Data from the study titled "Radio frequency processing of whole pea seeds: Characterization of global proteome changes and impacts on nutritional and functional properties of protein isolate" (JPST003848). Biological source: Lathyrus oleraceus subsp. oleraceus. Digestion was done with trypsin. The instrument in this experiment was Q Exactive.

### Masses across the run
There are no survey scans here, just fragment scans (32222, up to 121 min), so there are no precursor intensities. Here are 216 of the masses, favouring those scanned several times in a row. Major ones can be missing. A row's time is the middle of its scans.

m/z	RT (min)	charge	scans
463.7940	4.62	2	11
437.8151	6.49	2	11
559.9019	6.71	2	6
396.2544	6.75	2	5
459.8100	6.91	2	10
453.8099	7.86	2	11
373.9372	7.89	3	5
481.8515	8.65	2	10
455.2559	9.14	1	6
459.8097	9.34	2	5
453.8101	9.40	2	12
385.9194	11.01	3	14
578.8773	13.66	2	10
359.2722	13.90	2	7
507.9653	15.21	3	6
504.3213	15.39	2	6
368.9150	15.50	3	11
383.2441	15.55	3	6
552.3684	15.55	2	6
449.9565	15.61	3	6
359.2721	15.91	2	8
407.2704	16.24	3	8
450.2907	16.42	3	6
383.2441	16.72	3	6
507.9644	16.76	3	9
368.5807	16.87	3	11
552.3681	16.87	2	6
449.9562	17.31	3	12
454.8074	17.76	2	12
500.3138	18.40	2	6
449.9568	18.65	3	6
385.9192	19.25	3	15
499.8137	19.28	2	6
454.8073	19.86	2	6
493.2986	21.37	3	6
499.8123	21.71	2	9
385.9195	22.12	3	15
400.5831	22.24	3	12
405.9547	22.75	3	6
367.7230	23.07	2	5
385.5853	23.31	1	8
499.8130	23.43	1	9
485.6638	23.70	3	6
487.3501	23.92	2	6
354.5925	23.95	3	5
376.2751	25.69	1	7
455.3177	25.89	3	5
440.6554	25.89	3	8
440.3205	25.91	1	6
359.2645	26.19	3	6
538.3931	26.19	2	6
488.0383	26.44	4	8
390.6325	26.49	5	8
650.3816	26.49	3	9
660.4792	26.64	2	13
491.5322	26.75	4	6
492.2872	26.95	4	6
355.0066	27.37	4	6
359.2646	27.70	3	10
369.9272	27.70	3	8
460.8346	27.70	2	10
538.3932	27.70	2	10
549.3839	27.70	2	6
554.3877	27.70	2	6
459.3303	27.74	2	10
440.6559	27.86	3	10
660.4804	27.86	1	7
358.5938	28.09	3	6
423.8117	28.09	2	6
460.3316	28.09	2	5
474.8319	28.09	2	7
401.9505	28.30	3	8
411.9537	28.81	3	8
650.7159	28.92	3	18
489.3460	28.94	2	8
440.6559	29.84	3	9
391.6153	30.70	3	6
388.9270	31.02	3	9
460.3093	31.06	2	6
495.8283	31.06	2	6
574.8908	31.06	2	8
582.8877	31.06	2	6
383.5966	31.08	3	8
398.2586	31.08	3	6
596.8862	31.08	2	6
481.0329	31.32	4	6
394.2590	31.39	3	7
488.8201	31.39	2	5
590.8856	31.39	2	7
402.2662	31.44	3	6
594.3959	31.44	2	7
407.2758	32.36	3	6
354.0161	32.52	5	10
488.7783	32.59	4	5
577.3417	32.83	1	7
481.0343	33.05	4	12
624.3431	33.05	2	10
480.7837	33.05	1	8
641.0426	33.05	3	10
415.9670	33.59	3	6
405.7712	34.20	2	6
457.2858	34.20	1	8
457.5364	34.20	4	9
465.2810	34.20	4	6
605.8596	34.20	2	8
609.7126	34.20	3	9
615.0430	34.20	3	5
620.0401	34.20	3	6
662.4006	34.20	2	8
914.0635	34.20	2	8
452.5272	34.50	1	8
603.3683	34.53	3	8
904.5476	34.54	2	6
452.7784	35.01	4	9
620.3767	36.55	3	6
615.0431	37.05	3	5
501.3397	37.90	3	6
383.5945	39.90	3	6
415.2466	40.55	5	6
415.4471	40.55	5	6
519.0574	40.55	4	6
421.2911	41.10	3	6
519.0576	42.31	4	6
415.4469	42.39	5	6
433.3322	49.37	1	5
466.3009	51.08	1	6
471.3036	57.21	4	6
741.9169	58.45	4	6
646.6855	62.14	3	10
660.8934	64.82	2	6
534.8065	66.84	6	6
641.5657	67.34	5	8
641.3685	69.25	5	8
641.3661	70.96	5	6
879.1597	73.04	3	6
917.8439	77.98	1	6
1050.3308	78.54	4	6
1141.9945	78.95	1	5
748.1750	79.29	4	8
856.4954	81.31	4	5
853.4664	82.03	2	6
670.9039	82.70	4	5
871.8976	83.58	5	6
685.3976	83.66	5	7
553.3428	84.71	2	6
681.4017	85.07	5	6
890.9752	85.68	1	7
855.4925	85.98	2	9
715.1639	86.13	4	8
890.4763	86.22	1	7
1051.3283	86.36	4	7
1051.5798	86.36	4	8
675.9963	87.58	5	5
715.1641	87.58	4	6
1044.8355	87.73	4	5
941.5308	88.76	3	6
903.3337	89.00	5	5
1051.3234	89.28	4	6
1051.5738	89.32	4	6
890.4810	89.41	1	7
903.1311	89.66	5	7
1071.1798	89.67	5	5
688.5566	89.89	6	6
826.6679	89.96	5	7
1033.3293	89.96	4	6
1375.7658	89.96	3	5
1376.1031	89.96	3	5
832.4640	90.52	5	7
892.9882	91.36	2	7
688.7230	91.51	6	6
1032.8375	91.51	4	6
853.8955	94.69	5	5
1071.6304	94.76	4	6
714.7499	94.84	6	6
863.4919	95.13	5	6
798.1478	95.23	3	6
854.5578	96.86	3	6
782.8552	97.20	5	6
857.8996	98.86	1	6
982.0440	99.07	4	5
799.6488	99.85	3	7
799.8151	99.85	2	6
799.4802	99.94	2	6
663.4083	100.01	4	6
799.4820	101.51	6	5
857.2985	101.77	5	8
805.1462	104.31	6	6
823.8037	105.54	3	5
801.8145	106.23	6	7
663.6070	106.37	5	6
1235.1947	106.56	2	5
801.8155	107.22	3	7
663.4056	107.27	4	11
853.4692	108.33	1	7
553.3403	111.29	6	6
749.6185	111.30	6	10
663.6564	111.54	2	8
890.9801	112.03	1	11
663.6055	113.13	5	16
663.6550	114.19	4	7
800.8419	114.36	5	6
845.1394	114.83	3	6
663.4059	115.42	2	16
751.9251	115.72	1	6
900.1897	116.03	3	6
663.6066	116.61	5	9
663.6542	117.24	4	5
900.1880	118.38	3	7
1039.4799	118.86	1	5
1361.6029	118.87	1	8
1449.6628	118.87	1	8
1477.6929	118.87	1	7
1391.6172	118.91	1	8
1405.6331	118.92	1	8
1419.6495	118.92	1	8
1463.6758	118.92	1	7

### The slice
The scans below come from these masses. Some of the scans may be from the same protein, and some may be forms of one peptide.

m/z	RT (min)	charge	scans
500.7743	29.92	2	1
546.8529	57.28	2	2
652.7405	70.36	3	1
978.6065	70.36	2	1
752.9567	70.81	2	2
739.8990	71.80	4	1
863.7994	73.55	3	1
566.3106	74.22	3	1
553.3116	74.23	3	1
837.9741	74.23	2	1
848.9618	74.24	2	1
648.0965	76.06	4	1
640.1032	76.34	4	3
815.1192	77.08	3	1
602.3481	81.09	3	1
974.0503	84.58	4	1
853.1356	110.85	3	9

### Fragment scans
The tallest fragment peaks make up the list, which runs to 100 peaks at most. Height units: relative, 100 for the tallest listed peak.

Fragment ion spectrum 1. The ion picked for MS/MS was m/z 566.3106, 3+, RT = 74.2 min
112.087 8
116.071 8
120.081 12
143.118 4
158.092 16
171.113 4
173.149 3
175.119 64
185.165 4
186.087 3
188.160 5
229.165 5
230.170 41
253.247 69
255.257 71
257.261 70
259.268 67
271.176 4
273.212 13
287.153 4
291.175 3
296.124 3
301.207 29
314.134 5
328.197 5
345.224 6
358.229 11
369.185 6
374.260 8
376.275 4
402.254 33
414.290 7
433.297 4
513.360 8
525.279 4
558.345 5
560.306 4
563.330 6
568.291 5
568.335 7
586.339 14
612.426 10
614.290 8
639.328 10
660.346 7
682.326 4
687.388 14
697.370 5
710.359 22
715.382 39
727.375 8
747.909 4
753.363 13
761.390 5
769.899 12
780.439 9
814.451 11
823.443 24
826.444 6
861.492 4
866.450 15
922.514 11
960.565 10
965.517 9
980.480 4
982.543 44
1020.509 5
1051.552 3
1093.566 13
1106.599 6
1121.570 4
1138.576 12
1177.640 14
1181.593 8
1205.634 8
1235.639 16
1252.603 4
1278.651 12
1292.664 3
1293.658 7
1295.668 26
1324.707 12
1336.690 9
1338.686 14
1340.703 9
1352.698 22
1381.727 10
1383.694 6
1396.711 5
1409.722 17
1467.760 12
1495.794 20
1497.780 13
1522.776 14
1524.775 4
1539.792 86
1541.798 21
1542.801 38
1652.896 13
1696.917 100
Best candidate: [TMT6plex]-ATPSEVLANAFGLR and a sodium ion in place of a proton (+21.982 Da), position not fixed by the fragments (high, 90%)
From: Legumin J (LEGJ, P05692)
Peaks accounted for:
112.087,imm. R-NH3
120.081,imm. F
158.092,y1-NH3
175.119,y1
230.170,whole tag
271.176,y2-NH3
273.212,a1
301.207,b1
328.197,y3-NH3
345.224,y3
374.260,a2
402.254,b2
558.345,a4
560.306,parent-H2O 3+
563.330,y5
586.339,b4
639.328,y12-H2O 2+
660.346,y6-NH3
861.492,y8
960.565,y9
1093.566,y10-H2O
1177.640,a10
1181.593,y11-NH3
1205.634,b10
1278.651,y12-NH3
1295.668,y12
1324.707,a11
1352.698,b11
1381.727,a12
1396.711,y13
1409.722,b12
1696.917,parent

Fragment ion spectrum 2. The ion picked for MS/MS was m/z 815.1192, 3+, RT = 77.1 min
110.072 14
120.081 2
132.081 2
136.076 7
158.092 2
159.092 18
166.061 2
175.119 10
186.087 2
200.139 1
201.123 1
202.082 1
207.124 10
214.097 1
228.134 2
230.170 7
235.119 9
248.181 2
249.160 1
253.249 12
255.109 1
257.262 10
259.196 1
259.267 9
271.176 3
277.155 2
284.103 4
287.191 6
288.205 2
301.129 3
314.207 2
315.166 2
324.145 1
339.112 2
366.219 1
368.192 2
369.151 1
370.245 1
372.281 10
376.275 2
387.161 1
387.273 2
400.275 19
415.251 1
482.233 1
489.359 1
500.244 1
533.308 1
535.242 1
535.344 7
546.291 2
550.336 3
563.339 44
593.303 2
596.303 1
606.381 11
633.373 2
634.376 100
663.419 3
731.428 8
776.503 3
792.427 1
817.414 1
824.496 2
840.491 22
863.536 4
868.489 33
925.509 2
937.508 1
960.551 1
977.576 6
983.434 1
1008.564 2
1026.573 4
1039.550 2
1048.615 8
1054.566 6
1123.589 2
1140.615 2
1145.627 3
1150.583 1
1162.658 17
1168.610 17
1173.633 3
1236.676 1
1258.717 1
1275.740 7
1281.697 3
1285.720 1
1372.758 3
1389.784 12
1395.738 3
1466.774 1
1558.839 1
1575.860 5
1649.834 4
Best candidate: [TMT6plex]-GIYAPHWNINANSLLYVIR (very high, 99%)
From: Legumin J (LEGJ, P05692) (or a close relative)
Peaks accounted for:
110.072,imm. H
136.076,imm. Y
158.092,y1-NH3
159.092,imm. W
175.119,y1
186.087,internal NA
200.139,internal NI-CO
201.123,internal SL
202.082,internal NS
207.124,internal PH-CO
228.134,internal NI
230.170,whole tag
235.119,internal PH
249.160,internal IY-CO
259.196,a1
271.176,y2-NH3
277.155,internal IY
287.191,b1
288.205,y2
301.129,internal WN
314.207,internal SLL
315.166,internal NSL
324.145,internal HW
370.245,y3-NH3
372.281,a2
387.161,internal NANS
387.273,y3
400.275,b2
533.308,y4-NH3
535.242,internal PHWN
535.344,a3
550.336,y4
563.339,b3
606.381,a4
634.376,b4
663.419,y5
731.428,b5
776.503,y6
840.491,a6
863.536,y7
868.489,b6
960.551,y8-NH3
977.576,y8
1026.573,a7
1048.615,y9
1054.566,b7
1140.615,a8
1145.627,y10-NH3
1162.658,y10
1168.610,b8
1258.717,y11-NH3
1275.740,y11
1281.697,b9
1372.758,y12-NH3
1389.784,y12
1395.738,b10
1466.774,b11
1558.839,y13-NH3
1575.860,y13
1649.834,b13-H2O

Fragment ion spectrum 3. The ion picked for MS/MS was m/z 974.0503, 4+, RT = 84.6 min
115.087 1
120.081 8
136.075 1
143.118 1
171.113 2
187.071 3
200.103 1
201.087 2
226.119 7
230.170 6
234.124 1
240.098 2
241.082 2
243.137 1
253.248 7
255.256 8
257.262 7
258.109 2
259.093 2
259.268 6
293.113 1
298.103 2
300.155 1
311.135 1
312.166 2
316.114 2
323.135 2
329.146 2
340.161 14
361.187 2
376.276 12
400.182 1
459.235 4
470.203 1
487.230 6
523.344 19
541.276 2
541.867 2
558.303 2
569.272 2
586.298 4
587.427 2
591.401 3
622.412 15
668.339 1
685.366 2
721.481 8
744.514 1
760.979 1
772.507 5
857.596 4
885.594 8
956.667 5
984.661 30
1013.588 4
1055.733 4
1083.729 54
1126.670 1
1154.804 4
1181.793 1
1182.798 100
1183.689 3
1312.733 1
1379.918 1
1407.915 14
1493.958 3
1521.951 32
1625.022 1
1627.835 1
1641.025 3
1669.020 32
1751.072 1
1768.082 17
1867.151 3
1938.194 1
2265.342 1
Best candidate: [TMT6plex]-K[TMT6plex]GQLVVVPQNFVVAEQAGEEEGLEYVVFK[TMT6plex] (very high, 99%)
From: Legumin J (LEGJ, P05692) (or a close relative)
Peaks accounted for:
120.081,imm. F
136.075,imm. Y
143.118,internal VA-CO
171.113,internal VA
187.071,internal GE
200.103,internal QA
201.087,internal AE
226.119,internal PQ
230.170,whole tag
240.098,internal EQ-H2O
241.082,internal EE-H2O
258.109,internal EQ
259.093,internal EE
293.113,internal EY
298.103,internal GEE-H2O
300.155,internal VAE
311.135,internal AEQ-H2O
316.114,internal GEE
329.146,internal AEQ
340.161,internal PQN
361.187,internal NFV
376.276,y1
400.182,internal AEQA
487.230,internal PQNF
523.344,y2
586.298,internal PQNFV
587.427,b1
622.412,y3
685.366,internal PQNFVV
721.481,y4
744.514,a3
772.507,b3
857.596,a4
885.594,b4
956.667,a5
984.661,b5
1013.588,y6
1055.733,a6
1083.729,b6
1126.670,y7
1154.804,a7
1182.798,b7
1183.689,y8
1312.733,y9
1379.918,a9
1407.915,b9
1493.958,a10
1521.951,b10
1627.835,y12
1641.025,a11
1669.020,b11
1751.072,b12-NH3
1768.082,b12
1867.151,b13
1938.194,b14

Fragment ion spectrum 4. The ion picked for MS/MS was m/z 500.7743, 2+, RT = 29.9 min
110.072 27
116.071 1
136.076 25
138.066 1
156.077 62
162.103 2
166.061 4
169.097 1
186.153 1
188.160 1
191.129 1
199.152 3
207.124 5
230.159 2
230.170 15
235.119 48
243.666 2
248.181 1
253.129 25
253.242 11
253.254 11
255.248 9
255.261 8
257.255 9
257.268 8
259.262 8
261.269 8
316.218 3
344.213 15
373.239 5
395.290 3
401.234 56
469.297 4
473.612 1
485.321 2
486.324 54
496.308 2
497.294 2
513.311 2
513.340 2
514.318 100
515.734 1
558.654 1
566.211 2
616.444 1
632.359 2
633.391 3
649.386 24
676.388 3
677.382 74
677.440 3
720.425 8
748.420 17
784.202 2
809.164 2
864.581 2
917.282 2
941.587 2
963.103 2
Best candidate: [TMT6plex]-NGIYAPH (very high, 98%)
From: Legumin J (LEGJ, P05692) (or a close relative)
Peaks accounted for:
110.072,imm. H
136.076,imm. Y
138.066,y1-H2O
156.077,y1
169.097,internal AP
230.170,whole tag
235.119,y2-H2O
253.129,y2
316.218,a1
344.213,b1
373.239,a2
401.234,b2
486.324,a3
496.308,b3-H2O
497.294,b3-NH3
514.318,b3
649.386,a4
677.382,b4
720.425,a5
748.420,b5

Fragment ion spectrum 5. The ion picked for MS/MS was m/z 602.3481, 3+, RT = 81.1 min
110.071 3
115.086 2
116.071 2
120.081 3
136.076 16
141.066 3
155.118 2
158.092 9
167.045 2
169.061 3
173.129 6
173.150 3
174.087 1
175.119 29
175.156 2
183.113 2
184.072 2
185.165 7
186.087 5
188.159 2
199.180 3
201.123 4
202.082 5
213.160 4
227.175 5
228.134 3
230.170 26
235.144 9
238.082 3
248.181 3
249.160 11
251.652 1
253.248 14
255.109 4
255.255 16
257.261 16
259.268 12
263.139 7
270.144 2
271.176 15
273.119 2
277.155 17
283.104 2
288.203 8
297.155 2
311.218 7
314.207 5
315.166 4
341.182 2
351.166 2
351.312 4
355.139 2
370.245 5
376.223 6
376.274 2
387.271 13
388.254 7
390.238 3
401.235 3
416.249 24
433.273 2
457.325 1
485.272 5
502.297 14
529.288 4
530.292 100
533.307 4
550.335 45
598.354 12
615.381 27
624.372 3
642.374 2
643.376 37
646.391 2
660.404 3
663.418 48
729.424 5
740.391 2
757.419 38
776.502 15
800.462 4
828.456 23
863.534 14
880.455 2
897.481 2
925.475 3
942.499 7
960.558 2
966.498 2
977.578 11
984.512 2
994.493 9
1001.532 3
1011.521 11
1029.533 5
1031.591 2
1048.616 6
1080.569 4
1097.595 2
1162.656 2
Compared with scan 2, this peptide measures about 638.31 Da lighter. The peaks in common include that scan's y3, y4, y5, y6, y7, y8, y9 and y10. Shifted by that mass: scan 2's b7 to 416.249 (b1 here), b8 to 530.292 (b2 here), b9 to 643.376 (b3 here), b10 to 757.419 (b4 here), b11 to 828.456 (b5 here).
Best candidate: [TMT6plex]-WNINANSLLYVIR (very high, 99%)
From: Legumin J (LEGJ, P05692) (or a close relative)
Peaks accounted for:
136.076,imm. Y
158.092,y1-NH3
173.129,internal SL-CO
174.087,internal NS-CO
175.119,y1
183.113,internal SL-H2O
184.072,internal NS-H2O
185.165,internal VI-CO
186.087,internal NA
199.180,internal LL-CO
201.123,internal SL
202.082,internal NS
213.160,internal VI
227.175,internal LL
228.134,internal NI
230.170,whole tag
235.144,internal YV-CO
249.160,internal LY-CO
255.109,internal ANS-H2O
263.139,internal YV
271.176,y2-NH3
273.119,internal ANS
277.155,internal LY
288.203,y2
297.155,internal NSL-H2O
314.207,internal SLL
315.166,internal NSL
370.245,y3-NH3
376.223,internal LYV
387.271,y3
388.254,a1
390.238,internal LLY
416.249,b1
502.297,a2
530.292,b2
533.307,y4-NH3
550.335,y4
615.381,a3
643.376,b3
646.391,y5-NH3
663.418,y5
729.424,a4
740.391,b4-NH3
757.419,b4
776.502,y6
800.462,a5
828.456,b5
863.534,y7
925.475,b6-NH3
942.499,b6
960.558,y8-NH3
977.578,y8
1001.532,a7
1011.521,b7-H2O
1029.533,b7
1031.591,y9-NH3
1048.616,y9
1162.656,y10

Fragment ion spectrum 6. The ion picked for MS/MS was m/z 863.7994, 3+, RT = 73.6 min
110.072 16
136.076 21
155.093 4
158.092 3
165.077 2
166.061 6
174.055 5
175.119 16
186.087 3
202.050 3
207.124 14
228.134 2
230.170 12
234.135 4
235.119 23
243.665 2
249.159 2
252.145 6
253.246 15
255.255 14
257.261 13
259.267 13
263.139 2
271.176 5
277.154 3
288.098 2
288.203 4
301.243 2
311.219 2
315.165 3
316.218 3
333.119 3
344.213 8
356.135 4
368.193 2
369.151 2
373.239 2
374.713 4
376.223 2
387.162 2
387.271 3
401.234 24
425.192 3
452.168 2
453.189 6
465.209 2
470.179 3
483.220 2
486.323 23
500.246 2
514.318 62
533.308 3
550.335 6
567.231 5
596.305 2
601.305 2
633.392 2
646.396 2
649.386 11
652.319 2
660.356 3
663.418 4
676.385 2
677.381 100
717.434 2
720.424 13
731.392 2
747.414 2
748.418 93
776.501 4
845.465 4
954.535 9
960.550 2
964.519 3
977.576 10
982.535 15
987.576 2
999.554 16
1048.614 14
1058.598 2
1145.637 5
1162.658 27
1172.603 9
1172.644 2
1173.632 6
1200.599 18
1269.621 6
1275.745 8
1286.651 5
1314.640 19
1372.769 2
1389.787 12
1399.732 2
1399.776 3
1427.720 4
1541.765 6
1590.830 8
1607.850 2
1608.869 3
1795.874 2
Against scan 2, the neutral mass is about 146.04 Da heavier. Shared peaks include scan 2's y4, y5, y6, y8, y9, y10, y11 and y12. Moved by the same mass: scan 2's b7 to 1200.599 (b8 here), b8 to 1314.640 (b9 here), b9 to 1427.720 (b10 here), b10 to 1541.765 (b11 here).
Best candidate: [TMT6plex]-NGIYAPHW[Dioxidation]NINANSLLYVIR (high, 90%)
From: Legumin J (LEGJ, P05692) (or a close relative)
Peaks accounted for:
110.072,imm. H
136.076,imm. Y
158.092,y1-NH3
175.119,y1
186.087,internal NA
207.124,internal PH-CO
228.134,internal NI
230.170,whole tag
235.119,internal PH
249.159,internal IY-CO
263.139,internal YV
271.176,y2-NH3
277.154,internal IY
288.203,y2
315.165,internal NSL
316.218,a1
333.119,internal W[Dioxidation]N
344.213,b1
356.135,internal HW[Dioxidation]
373.239,a2
376.223,internal LYV
387.162,internal NANS
387.271,y3
401.234,b2
453.189,internal PHW[Dioxidation]
470.179,internal HW[Dioxidation]N
486.323,a3
514.318,b3
533.308,y4-NH3
550.335,y4
567.231,internal PHW[Dioxidation]N
646.396,y5-NH3
649.386,a4
660.356,b4-NH3
663.418,y5
677.381,b4
720.424,a5
731.392,b5-NH3
748.418,b5
776.501,y6
845.465,b6
954.535,a7
960.550,y8-NH3
964.519,b7-H2O
977.576,y8
982.535,b7
1048.614,y9
1145.637,y10-NH3
1162.658,y10
1172.603,a8
1200.599,b8
1275.745,y11
1286.651,a9
1314.640,b9
1372.769,y12-NH3
1389.787,y12
1399.732,a10
1427.720,b10
1541.765,b11
1590.830,y13-NH3
1607.850,y13
1795.874,b14-H2O

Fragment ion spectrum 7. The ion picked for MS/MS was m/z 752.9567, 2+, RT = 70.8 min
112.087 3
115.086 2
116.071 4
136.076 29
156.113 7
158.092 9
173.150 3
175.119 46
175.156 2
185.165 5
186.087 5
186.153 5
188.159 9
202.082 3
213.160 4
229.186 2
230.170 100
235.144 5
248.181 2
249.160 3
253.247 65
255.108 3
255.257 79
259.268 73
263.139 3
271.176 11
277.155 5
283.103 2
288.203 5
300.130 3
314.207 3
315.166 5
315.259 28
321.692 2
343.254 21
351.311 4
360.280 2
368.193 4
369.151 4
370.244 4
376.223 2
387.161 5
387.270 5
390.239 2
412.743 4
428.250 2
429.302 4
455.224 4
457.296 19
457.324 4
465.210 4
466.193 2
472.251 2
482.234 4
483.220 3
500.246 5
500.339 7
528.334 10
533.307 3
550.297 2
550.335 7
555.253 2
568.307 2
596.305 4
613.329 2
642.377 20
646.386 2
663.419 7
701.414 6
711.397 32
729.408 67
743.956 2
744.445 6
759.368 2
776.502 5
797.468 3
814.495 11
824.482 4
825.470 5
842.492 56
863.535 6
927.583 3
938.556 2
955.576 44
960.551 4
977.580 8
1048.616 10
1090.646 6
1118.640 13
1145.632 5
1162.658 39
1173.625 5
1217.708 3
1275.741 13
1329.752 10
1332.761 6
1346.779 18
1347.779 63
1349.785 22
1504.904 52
Compared with scan 5, the neutral mass is about 300.12 Da lighter. Shared peaks include scan 5's y3, y4, y5, y6, y7, y8, y9 and y10. Moved by the same mass: scan 5's b3 to 343.254 (b1 here), b4 to 457.296 (b2 here), b5 to 528.334 (b3 here), b6 to 642.377 (b4 here), b7 to 729.408 (b5 here).
Best candidate: [TMT6plex]-INANSLLYVIR (very high, 99%)
From: Legumin J (LEGJ, P05692) (or a close relative)
Peaks accounted for:
112.087,imm. R-NH3
136.076,imm. Y
158.092,y1-NH3
175.119,y1
185.165,internal VI-CO
186.087,internal NA
202.082,internal NS
213.160,internal VI
230.170,whole tag
235.144,internal YV-CO
249.160,internal LY-CO
263.139,internal YV
271.176,y2-NH3
277.155,internal LY
288.203,y2
300.130,internal NAN
314.207,internal SLL
315.166,internal NSL
315.259,a1
343.254,b1
370.244,y3-NH3
376.223,internal LYV
387.161,internal NANS
387.270,y3
390.239,internal LLY
428.250,internal NSLL
429.302,a2
457.296,b2
500.339,a3
528.334,b3
533.307,y4-NH3
550.335,y4
642.377,b4
646.386,y5-NH3
663.419,y5
701.414,a5
711.397,b5-H2O
729.408,b5
743.956,parent-H2O 2+
744.445,parent-NH3 2+
776.502,y6
814.495,a6
824.482,b6-H2O
825.470,b6-NH3
842.492,b6
863.535,y7
927.583,a7
938.556,b7-NH3
955.576,b7
960.551,y8-NH3
977.580,y8
1048.616,y9
1090.646,a8
1118.640,b8
1145.632,y10-NH3
1162.658,y10
1217.708,b9
1504.904,parent

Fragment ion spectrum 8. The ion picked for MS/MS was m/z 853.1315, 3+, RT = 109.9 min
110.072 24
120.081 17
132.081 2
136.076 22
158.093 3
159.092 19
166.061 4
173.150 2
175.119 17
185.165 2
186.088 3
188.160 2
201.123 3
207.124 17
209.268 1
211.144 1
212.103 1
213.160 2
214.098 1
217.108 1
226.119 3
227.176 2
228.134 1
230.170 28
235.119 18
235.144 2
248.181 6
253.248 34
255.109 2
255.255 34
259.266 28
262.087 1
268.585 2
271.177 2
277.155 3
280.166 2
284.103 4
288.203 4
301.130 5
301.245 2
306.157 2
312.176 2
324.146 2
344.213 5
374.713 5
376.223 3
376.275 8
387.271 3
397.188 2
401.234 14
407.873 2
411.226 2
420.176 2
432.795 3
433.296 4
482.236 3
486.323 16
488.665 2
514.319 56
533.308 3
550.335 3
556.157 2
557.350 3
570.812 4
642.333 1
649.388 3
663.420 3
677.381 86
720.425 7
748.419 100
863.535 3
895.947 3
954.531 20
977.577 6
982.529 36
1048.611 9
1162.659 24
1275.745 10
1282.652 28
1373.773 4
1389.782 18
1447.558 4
Compared with scan 6, the neutral mass is about 32.00 Da lighter. The peaks in common include that scan's y3, y4, y5, y8, y9, y10, y11 and y12. Shifted by that mass: scan 6's b9 to 1282.652.
Best candidate: [TMT6plex]-NGIYAPHWNINANSLLYVIR (very high, 99%)
From: Legumin J (LEGJ, P05692) (or a close relative)
Peaks accounted for:
110.072,imm. H
136.076,imm. Y
158.093,y1-NH3
159.092,imm. W
175.119,y1
185.165,internal VI-CO
186.088,internal NA
201.123,internal SL
207.124,internal PH-CO
213.160,internal VI
227.176,internal LL
228.134,internal NI
230.170,whole tag
235.119,internal PH
271.177,y2-NH3
277.155,internal IY
288.203,y2
301.130,internal WN
306.157,internal APH
324.146,internal HW
344.213,b1
376.223,internal LYV
387.271,y3
401.234,b2
486.323,a3
514.319,b3
533.308,y4-NH3
550.335,y4
649.388,a4
663.420,y5
677.381,b4
720.425,a5
748.419,b5
863.535,y7
954.531,a7
977.577,y8
982.529,b7
1048.611,y9
1162.659,y10
1275.745,y11
1282.652,b9
1389.782,y12

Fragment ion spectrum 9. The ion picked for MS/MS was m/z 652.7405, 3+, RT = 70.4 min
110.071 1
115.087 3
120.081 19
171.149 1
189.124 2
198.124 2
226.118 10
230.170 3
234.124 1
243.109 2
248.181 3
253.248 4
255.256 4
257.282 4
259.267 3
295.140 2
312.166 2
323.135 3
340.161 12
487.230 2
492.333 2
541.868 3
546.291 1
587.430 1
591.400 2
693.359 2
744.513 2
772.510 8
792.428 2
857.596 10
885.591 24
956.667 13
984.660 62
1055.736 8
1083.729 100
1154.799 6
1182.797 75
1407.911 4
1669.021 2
Compared with scan 3, this peptide measures about 1936.97 Da lighter. The peaks in common include that scan's b1, b3, b4, b5, b6, b7, b9 and b11.
Best candidate: [TMT6plex]-K[TMT6plex]GQLVVVPQNFVVA (very high, 99%)
From: Legumin J (LEGJ, P05692) (or a close relative)
Peaks accounted for:
120.081,imm. F
189.124,y2
198.124,internal PQ-CO
226.118,internal PQ
230.170,whole tag
243.109,internal QN
340.161,internal PQN
487.230,internal PQNF
587.430,b1
744.513,a3
772.510,b3
857.596,a4
885.591,b4
956.667,a5
984.660,b5
1055.736,a6
1083.729,b6
1154.799,a7
1182.797,b7
1407.911,b9
1669.021,b11

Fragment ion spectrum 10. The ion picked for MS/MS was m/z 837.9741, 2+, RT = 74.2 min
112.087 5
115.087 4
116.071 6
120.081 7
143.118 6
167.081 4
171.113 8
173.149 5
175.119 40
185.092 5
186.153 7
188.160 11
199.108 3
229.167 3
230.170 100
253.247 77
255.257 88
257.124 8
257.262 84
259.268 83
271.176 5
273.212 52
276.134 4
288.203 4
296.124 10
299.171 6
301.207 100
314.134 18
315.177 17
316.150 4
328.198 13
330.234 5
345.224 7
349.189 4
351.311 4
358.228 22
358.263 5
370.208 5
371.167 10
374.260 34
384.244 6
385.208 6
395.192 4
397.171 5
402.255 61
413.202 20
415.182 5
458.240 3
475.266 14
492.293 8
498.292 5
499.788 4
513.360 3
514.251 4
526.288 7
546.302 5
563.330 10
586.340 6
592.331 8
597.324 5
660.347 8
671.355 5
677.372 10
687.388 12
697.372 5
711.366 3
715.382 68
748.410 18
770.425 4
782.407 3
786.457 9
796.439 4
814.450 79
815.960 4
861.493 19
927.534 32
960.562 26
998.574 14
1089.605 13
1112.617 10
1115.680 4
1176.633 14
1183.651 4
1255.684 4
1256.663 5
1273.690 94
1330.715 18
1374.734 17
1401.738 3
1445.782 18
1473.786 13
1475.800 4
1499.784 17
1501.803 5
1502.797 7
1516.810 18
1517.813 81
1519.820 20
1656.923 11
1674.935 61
Against scan 1, the neutral mass is about 21.98 Da lighter. Recurring here: scan 1's b1, b2, b4, y1, y3, y5, y8 and y9. Moved by the same mass: that scan's b10 to 1183.651, b11 to 1330.715, y12 to 1273.690, y13 to 1374.734.
Best candidate: [TMT6plex]-ATPSEVLANAFGLR (very high, 99%)
From: Legumin J (LEGJ, P05692)
Peaks accounted for:
112.087,imm. R-NH3
120.081,imm. F
143.118,internal GL-CO
167.081,internal PS-H2O
171.113,internal GL
175.119,y1
185.092,internal PS
199.108,internal TP
230.170,whole tag
257.124,internal ANA
271.176,y2-NH3
273.212,a1
276.134,internal AFG
288.203,y2
296.124,internal PSE-H2O
299.171,internal LAN
301.207,b1
314.134,internal PSE
316.150,internal SEV
328.198,y3-NH3
345.224,y3
370.208,internal LANA
374.260,a2
384.244,b2-H2O
402.255,b2
413.202,internal PSEV
415.182,internal TPSE
475.266,y4-NH3
492.293,y4
526.288,internal PSEVL
546.302,y5-NH3
563.330,y5
586.340,b4
597.324,internal PSEVLA
660.347,y6-NH3
677.372,y6
687.388,a5
697.372,b5-H2O
715.382,b5
748.410,y7
786.457,a6
796.439,b6-H2O
814.450,b6
861.493,y8
927.534,b7
960.562,y9
998.574,b8
1089.605,y10
1112.617,b9
1176.633,y11
1183.651,b10
1255.684,y12-H2O
1256.663,y12-NH3
1273.690,y12
1330.715,b11
1374.734,y13
1674.935,parent

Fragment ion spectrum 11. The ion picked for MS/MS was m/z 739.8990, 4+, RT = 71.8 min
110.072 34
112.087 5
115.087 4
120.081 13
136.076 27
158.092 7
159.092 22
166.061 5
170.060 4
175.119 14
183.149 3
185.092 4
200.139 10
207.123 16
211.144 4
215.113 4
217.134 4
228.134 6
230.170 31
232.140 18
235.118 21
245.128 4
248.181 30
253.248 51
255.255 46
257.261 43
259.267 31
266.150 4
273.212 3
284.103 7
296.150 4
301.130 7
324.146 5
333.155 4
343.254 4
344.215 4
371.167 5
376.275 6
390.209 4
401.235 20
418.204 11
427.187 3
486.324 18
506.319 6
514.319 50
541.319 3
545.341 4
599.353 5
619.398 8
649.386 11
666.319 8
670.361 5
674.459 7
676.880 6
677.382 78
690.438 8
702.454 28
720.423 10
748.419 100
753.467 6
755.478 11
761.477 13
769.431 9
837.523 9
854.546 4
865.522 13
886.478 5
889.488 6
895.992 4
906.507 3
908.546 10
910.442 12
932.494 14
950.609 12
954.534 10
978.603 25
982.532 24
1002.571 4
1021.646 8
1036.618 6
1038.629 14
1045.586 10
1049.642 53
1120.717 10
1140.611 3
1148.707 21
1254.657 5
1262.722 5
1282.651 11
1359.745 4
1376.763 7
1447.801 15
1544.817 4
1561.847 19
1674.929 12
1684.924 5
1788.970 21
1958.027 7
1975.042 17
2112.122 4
Compared with scan 8, the neutral mass is about 399.19 Da heavier. Shared peaks include scan 8's b1, b2, b3, b4, b5, b7, b9 and y1. Moved by the same mass: that scan's y7 to 1262.722 (y11 here), y8 to 1376.763 (y12 here), y9 to 1447.801 (y13 here), y10 to 1561.847 (y14 here), y11 to 1674.929 (y15 here).
Best candidate: [TMT6plex]-NGIYAPHWNINANSLLYVIRGEGR (very high, 99%)
From: Legumin J (LEGJ, P05692) (or a close relative)
Peaks accounted for:
110.072,imm. H
112.087,imm. R-NH3
136.076,imm. Y
158.092,y1-NH3
159.092,imm. W
175.119,y1
200.139,internal NI-CO
207.123,internal PH-CO
215.113,y2-NH3
228.134,internal NI
230.170,whole tag
232.140,y2
235.118,internal PH
296.150,internal HW-CO
301.130,internal WN
324.146,internal HW
344.215,b1
401.235,b2
418.204,y4
486.324,a3
514.319,b3
649.386,a4
670.361,y6-NH3
677.382,b4
720.423,a5
748.419,b5
769.431,y7-NH3
886.478,y16-NH3 2+
932.494,y8-NH3
954.534,a7
982.532,b7
1045.586,y9-NH3
1140.611,y20 2+
1254.657,a9
1262.722,y11
1282.651,b9
1359.745,y12-NH3
1376.763,y12
1447.801,y13
1544.817,y14-NH3
1561.847,y14
1674.929,y15
1788.970,y16
1958.027,y17-NH3
1975.042,y17
2112.122,y18

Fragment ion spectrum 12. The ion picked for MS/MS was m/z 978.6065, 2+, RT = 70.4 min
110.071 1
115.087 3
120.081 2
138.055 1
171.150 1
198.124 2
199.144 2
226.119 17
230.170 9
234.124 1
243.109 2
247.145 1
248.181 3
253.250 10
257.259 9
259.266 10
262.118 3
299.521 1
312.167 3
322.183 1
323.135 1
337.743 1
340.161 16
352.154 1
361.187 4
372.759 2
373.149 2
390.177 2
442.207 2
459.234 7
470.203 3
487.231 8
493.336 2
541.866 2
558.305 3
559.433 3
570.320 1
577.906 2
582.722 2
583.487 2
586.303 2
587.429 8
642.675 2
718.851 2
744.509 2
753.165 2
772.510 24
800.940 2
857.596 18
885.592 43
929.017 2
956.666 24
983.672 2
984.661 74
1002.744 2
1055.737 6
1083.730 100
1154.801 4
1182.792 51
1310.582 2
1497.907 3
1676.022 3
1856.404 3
Same neutral mass as scan 9, in a different charge state and at about the same time. The peaks in common include that scan's b1, b3, b4, b5, b6 and b7.
Best candidate: [TMT6plex]-K[TMT6plex]GQLVVVPQNFVVA (low, 50%)
From: Legumin J (LEGJ, P05692) (or a close relative), if the peptide is right
Peaks accounted for:
120.081,imm. F
171.150,internal VV-CO
198.124,internal PQ-CO
199.144,internal VV
226.119,internal PQ
230.170,whole tag
234.124,internal NF-CO
243.109,internal QN
247.145,internal FV
262.118,internal NF
340.161,internal PQN
361.187,internal NFV
390.177,internal QNF
487.231,internal PQNF
559.433,a1
586.303,internal PQNFV
587.429,b1
744.509,a3
772.510,b3
857.596,a4
885.592,b4
956.666,a5
984.661,b5
1055.737,a6
1083.730,b6
1154.801,a7
1182.792,b7

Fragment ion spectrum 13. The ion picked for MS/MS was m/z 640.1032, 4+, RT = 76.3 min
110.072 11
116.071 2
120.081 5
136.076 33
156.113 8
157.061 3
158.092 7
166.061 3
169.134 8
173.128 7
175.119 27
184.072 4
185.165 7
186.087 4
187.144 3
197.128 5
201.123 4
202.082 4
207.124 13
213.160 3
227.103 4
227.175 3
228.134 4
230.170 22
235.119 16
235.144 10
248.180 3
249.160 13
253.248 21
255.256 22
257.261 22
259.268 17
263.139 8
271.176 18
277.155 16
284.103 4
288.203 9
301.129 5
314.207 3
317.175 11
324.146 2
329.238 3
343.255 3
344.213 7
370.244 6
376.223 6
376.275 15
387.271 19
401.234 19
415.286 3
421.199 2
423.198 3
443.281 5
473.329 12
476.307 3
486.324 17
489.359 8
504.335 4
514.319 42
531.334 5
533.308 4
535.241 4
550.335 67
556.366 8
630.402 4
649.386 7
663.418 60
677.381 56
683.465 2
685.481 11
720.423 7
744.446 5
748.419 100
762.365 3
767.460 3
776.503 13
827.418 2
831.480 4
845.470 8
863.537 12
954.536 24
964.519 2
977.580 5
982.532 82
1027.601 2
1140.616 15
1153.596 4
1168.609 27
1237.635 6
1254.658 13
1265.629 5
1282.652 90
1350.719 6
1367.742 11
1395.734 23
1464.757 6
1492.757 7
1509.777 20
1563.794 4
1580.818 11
Same neutral mass as scan 8, in a different charge state, but 34 min earlier. Shared peaks include scan 8's b9, y1, y2, y3, y4, y5, y7 and y8.
Best candidate: [TMT6plex]-NGIYAPHWNINANSLLYVIR (very high, 99%)
From: Legumin J (LEGJ, P05692) (or a close relative)
Peaks accounted for:
110.072,imm. H
136.076,imm. Y
158.092,y1-NH3
173.128,internal SL-CO
175.119,y1
184.072,internal NS-H2O
185.165,internal VI-CO
186.087,internal NA
201.123,internal SL
202.082,internal NS
207.124,internal PH-CO
213.160,internal VI
227.175,internal LL
228.134,internal NI
230.170,whole tag
235.119,internal PH
235.144,internal YV-CO
249.160,internal IY-CO
263.139,internal YV
271.176,y2-NH3
277.155,internal IY
288.203,y2
301.129,internal WN
314.207,internal SLL
324.146,internal HW
344.213,b1
370.244,y3-NH3
376.223,internal LYV
387.271,y3
401.234,b2
421.199,internal PHW
486.324,a3
514.319,b3
533.308,y4-NH3
535.241,internal PHWN
550.335,y4
649.386,a4
663.418,y5
677.381,b4
720.423,a5
748.419,b5
762.365,internal PHWNIN
776.503,y6
845.470,b6
863.537,y7
954.536,a7
964.519,b7-H2O
977.580,y8
982.532,b7
1140.616,a8
1168.609,b8
1254.658,a9
1265.629,b9-NH3
1282.652,b9
1367.742,a10
1395.734,b10
1492.757,b11-NH3
1509.777,b11
1563.794,b12-NH3
1580.818,b12

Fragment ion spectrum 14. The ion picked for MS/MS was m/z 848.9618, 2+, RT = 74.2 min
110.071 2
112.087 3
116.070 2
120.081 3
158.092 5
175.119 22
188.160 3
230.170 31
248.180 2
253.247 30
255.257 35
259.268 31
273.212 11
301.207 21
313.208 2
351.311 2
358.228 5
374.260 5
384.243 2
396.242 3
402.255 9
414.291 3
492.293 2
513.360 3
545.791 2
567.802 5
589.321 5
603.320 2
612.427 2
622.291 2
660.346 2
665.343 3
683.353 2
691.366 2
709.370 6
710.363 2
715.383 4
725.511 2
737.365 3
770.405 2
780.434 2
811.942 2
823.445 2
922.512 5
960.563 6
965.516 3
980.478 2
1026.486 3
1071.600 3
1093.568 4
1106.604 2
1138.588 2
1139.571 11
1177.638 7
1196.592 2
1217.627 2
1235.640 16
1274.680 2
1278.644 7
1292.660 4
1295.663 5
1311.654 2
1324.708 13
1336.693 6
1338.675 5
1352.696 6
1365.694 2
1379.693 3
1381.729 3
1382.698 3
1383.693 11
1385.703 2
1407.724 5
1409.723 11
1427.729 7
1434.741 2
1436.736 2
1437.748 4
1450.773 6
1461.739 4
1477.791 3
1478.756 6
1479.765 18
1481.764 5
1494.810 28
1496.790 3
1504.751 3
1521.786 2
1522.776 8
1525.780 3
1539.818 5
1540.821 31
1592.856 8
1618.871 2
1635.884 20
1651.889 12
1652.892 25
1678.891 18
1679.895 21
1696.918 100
The same neutral mass as scan 1, in a different charge state and at about the same time. The peaks in common include scan 1's b1, b2, b11, b12, y1, y9 and y12.
Best candidate: [TMT6plex]-ATPSEVLANAFGLR with a sodium ion in place of a proton (+21.982 Da) (unlocalised) (high, 90%)
From: Legumin J (LEGJ, P05692)
Peaks accounted for:
112.087,imm. R-NH3
120.081,imm. F
158.092,y1-NH3
175.119,y1
230.170,whole tag
273.212,a1
301.207,b1
374.260,a2
384.243,b2-H2O
402.255,b2
492.293,y4
660.346,y6-NH3
709.370,a5
737.365,b5
960.563,y9
1093.568,y10-H2O
1278.644,y12-NH3
1295.663,y12
1324.708,a11
1352.696,b11
1379.693,y13-NH3
1381.729,a12
1409.723,b12
1696.918,parent

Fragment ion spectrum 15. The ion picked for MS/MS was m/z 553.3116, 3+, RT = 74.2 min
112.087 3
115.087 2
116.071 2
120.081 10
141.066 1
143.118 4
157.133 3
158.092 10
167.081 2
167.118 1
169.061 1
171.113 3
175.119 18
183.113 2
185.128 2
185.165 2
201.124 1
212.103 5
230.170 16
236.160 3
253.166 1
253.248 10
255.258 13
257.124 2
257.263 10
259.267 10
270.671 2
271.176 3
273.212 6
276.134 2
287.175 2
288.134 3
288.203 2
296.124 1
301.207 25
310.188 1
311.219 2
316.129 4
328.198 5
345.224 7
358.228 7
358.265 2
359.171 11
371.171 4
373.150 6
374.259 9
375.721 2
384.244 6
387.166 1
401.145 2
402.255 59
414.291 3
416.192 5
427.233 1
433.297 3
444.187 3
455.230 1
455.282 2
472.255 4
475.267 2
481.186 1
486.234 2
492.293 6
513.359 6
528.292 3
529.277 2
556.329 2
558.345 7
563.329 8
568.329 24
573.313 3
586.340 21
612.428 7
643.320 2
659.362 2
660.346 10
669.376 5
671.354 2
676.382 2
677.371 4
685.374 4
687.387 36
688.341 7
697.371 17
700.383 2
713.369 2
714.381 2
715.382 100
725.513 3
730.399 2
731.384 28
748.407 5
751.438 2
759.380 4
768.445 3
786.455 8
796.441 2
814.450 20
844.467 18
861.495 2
Best candidate: no reliable match

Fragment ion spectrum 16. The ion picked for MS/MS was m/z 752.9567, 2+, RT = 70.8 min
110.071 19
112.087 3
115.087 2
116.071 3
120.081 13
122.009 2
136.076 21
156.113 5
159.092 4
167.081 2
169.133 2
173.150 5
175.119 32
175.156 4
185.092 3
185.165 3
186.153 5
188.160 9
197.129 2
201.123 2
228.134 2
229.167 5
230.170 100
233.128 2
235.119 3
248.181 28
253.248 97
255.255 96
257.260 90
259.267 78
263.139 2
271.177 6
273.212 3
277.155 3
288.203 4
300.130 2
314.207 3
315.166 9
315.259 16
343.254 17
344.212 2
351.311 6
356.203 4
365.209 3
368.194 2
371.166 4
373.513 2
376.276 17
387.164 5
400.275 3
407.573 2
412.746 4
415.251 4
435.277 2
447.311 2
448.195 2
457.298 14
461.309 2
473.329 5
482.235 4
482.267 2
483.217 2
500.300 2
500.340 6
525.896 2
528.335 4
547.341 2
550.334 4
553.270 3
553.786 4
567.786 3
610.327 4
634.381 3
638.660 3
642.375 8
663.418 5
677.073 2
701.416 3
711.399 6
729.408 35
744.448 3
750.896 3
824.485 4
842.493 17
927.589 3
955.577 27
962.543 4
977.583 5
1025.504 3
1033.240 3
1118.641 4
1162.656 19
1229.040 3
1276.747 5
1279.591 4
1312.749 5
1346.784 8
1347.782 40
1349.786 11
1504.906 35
Same precursor as scan 7 and at about the same time. The peaks in common include that scan's b7, b8, y1, y2, y4, y5, y8 and y10.
Best candidate: [TMT6plex]-INANSLLYVIR (very high, 99%)
From: Legumin J (LEGJ, P05692) (or a close relative)
Peaks accounted for:
112.087,imm. R-NH3
136.076,imm. Y
175.119,y1
230.170,whole tag
271.177,y2-NH3
288.203,y2
300.130,internal NAN
314.207,internal SLL
315.166,internal NSL
315.259,a1
343.254,b1
387.164,internal NANS
457.298,b2
500.340,a3
528.335,b3
550.334,y4
642.375,b4
663.418,y5
701.416,a5
711.399,b5-H2O
729.408,b5
744.448,parent-NH3 2+
824.485,b6-H2O
842.493,b6
955.577,b7
977.583,y8
1118.641,b8
1162.656,y10
1504.906,parent

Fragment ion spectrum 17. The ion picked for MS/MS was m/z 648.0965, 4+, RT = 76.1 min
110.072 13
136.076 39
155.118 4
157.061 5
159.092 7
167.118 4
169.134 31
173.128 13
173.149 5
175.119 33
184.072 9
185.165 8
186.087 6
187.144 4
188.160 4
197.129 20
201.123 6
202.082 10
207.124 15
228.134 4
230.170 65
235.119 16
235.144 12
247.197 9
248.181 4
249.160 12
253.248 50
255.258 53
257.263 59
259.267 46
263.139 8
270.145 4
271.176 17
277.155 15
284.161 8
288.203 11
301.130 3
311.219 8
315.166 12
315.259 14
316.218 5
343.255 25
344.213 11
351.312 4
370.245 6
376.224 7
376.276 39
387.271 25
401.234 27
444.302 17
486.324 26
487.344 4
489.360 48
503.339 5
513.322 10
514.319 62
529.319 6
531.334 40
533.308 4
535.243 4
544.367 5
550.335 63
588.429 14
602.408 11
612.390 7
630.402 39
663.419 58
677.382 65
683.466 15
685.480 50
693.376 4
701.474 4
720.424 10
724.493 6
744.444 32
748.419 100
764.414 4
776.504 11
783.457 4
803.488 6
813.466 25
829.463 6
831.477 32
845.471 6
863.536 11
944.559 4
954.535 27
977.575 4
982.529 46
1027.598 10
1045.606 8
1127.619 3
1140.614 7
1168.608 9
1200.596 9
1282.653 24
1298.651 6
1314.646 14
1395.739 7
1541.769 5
The same neutral mass as scan 6, in a different charge state, but 3 min later. Recurring here: that scan's b11, y1, y2, y3, y4, y5, y6 and y8.
Best candidate: [TMT6plex]-NGIYAPHW[Dioxidation]NINANSLLYVIR (moderate, 75%)
From: Legumin J (LEGJ, P05692) (or a close relative), if the peptide is right
Peaks accounted for:
110.072,imm. H
136.076,imm. Y
159.092,imm. W
175.119,y1
230.170,whole tag
271.176,y2-NH3
288.203,y2
315.166,internal NSL
316.218,a1
344.213,b1
370.245,y3-NH3
376.224,internal LYV
387.271,y3
401.234,b2
486.324,a3
514.319,b3
533.308,y4-NH3
550.335,y4
663.419,y5
677.382,b4
720.424,a5
748.419,b5
776.504,y6
845.471,b6
863.536,y7
954.535,a7
977.575,y8
982.529,b7
1200.596,b8
1314.646,b9
1541.769,b11

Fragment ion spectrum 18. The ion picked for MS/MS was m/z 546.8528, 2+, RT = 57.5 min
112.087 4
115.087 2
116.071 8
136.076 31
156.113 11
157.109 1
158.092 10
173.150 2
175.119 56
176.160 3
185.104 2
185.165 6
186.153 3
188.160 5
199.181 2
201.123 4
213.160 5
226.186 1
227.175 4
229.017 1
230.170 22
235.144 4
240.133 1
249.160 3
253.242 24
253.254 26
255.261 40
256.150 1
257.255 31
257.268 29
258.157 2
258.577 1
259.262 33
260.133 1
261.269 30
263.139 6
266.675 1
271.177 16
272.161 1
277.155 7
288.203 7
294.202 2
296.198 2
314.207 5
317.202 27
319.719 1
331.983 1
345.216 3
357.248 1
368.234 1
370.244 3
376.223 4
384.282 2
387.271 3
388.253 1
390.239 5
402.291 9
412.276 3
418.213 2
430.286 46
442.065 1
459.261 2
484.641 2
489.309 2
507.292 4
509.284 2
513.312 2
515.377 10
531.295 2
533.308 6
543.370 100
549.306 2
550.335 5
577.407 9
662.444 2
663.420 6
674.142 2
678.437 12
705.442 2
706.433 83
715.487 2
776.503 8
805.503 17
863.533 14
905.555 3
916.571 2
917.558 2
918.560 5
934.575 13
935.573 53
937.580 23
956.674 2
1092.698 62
Compared with scan 7, the neutral mass is about 412.21 Da lighter. Recurring here: that scan's y1, y2, y3, y4, y5 and y6. Shifted by that mass: that scan's b5 to 317.202 (b1 here), b6 to 430.286 (b2 here), b7 to 543.370 (b3 here), b8 to 706.433 (b4 here), b9 to 805.503 (b5 here).
Best candidate: [TMT6plex]-SLLYVIR (very high, 99%)
From: Legumin J (LEGJ, P05692) (or a close relative)
Peaks accounted for:
112.087,imm. R-NH3
136.076,imm. Y
157.109,y1-H2O
158.092,y1-NH3
175.119,y1
185.165,internal VI-CO
199.181,internal LL-CO
213.160,internal VI
227.175,internal LL
230.170,whole tag
235.144,internal YV-CO
249.160,internal LY-CO
263.139,internal YV
271.177,y2-NH3
277.155,internal LY
288.203,y2
317.202,b1
370.244,y3-NH3
376.223,internal LYV
387.271,y3
390.239,internal LLY
402.291,a2
412.276,b2-H2O
430.286,b2
489.309,internal LLYV
515.377,a3
533.308,y4-NH3
543.370,b3
550.335,y4
663.420,y5
678.437,a4
706.433,b4
776.503,y6
805.503,b5
1092.698,parent

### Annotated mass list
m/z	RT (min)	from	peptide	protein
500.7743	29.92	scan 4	[TMT6plex]-NGIYAPH	LEGJ (or a close relative)
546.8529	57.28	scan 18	[TMT6plex]-SLLYVIR	LEGJ (or a close relative)
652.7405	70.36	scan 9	[TMT6plex]-K[TMT6plex]GQLVVVPQNFVVA	LEGJ (or a close relative)
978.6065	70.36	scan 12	[TMT6plex]-K[TMT6plex]GQLVVVPQNFVVA (uncertain)	LEGJ (or a close relative), if the peptide is right
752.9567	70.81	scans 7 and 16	[TMT6plex]-INANSLLYVIR	LEGJ (or a close relative)
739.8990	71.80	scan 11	[TMT6plex]-NGIYAPHWNINANSLLYVIRGEGR	LEGJ (or a close relative)
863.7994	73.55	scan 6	[TMT6plex]-NGIYAPHW[Dioxidation]NINANSLLYVIR	LEGJ (or a close relative)
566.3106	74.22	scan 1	[TMT6plex]-ATPSEVLANAFGLR, carrying a sodium ion in place of a proton (+21.982 Da) at an undetermined site	LEGJ
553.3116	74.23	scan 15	unassigned	-
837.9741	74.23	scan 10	[TMT6plex]-ATPSEVLANAFGLR	LEGJ
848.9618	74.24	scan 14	[TMT6plex]-ATPSEVLANAFGLR with a sodium ion in place of a proton (+21.982 Da) (unlocalised)	LEGJ
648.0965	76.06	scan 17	[TMT6plex]-NGIYAPHW[Dioxidation]NINANSLLYVIR (uncertain)	LEGJ (or a close relative), if the peptide is right
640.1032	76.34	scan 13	[TMT6plex]-NGIYAPHWNINANSLLYVIR	LEGJ (or a close relative)
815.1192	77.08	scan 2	[TMT6plex]-GIYAPHWNINANSLLYVIR	LEGJ (or a close relative)
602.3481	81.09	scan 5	[TMT6plex]-WNINANSLLYVIR	LEGJ (or a close relative)
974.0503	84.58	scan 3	[TMT6plex]-K[TMT6plex]GQLVVVPQNFVVAEQAGEEEGLEYVVFK[TMT6plex]	LEGJ (or a close relative)
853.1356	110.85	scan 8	[TMT6plex]-NGIYAPHWNINANSLLYVIR	LEGJ (or a close relative)

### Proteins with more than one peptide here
- Scans 1, 2, 3, 4, 5, 6, 7, 8, 9, 10, 11, 13, 14, 16 and 18: 10 peptides of Legumin J (LEGJ, P05692). These scans cover residues 379-402, 420-448 and 464-477 of its 503 residues. 9 of the peptides could also come from a close relative. Scans 12 and 17 may belong here too.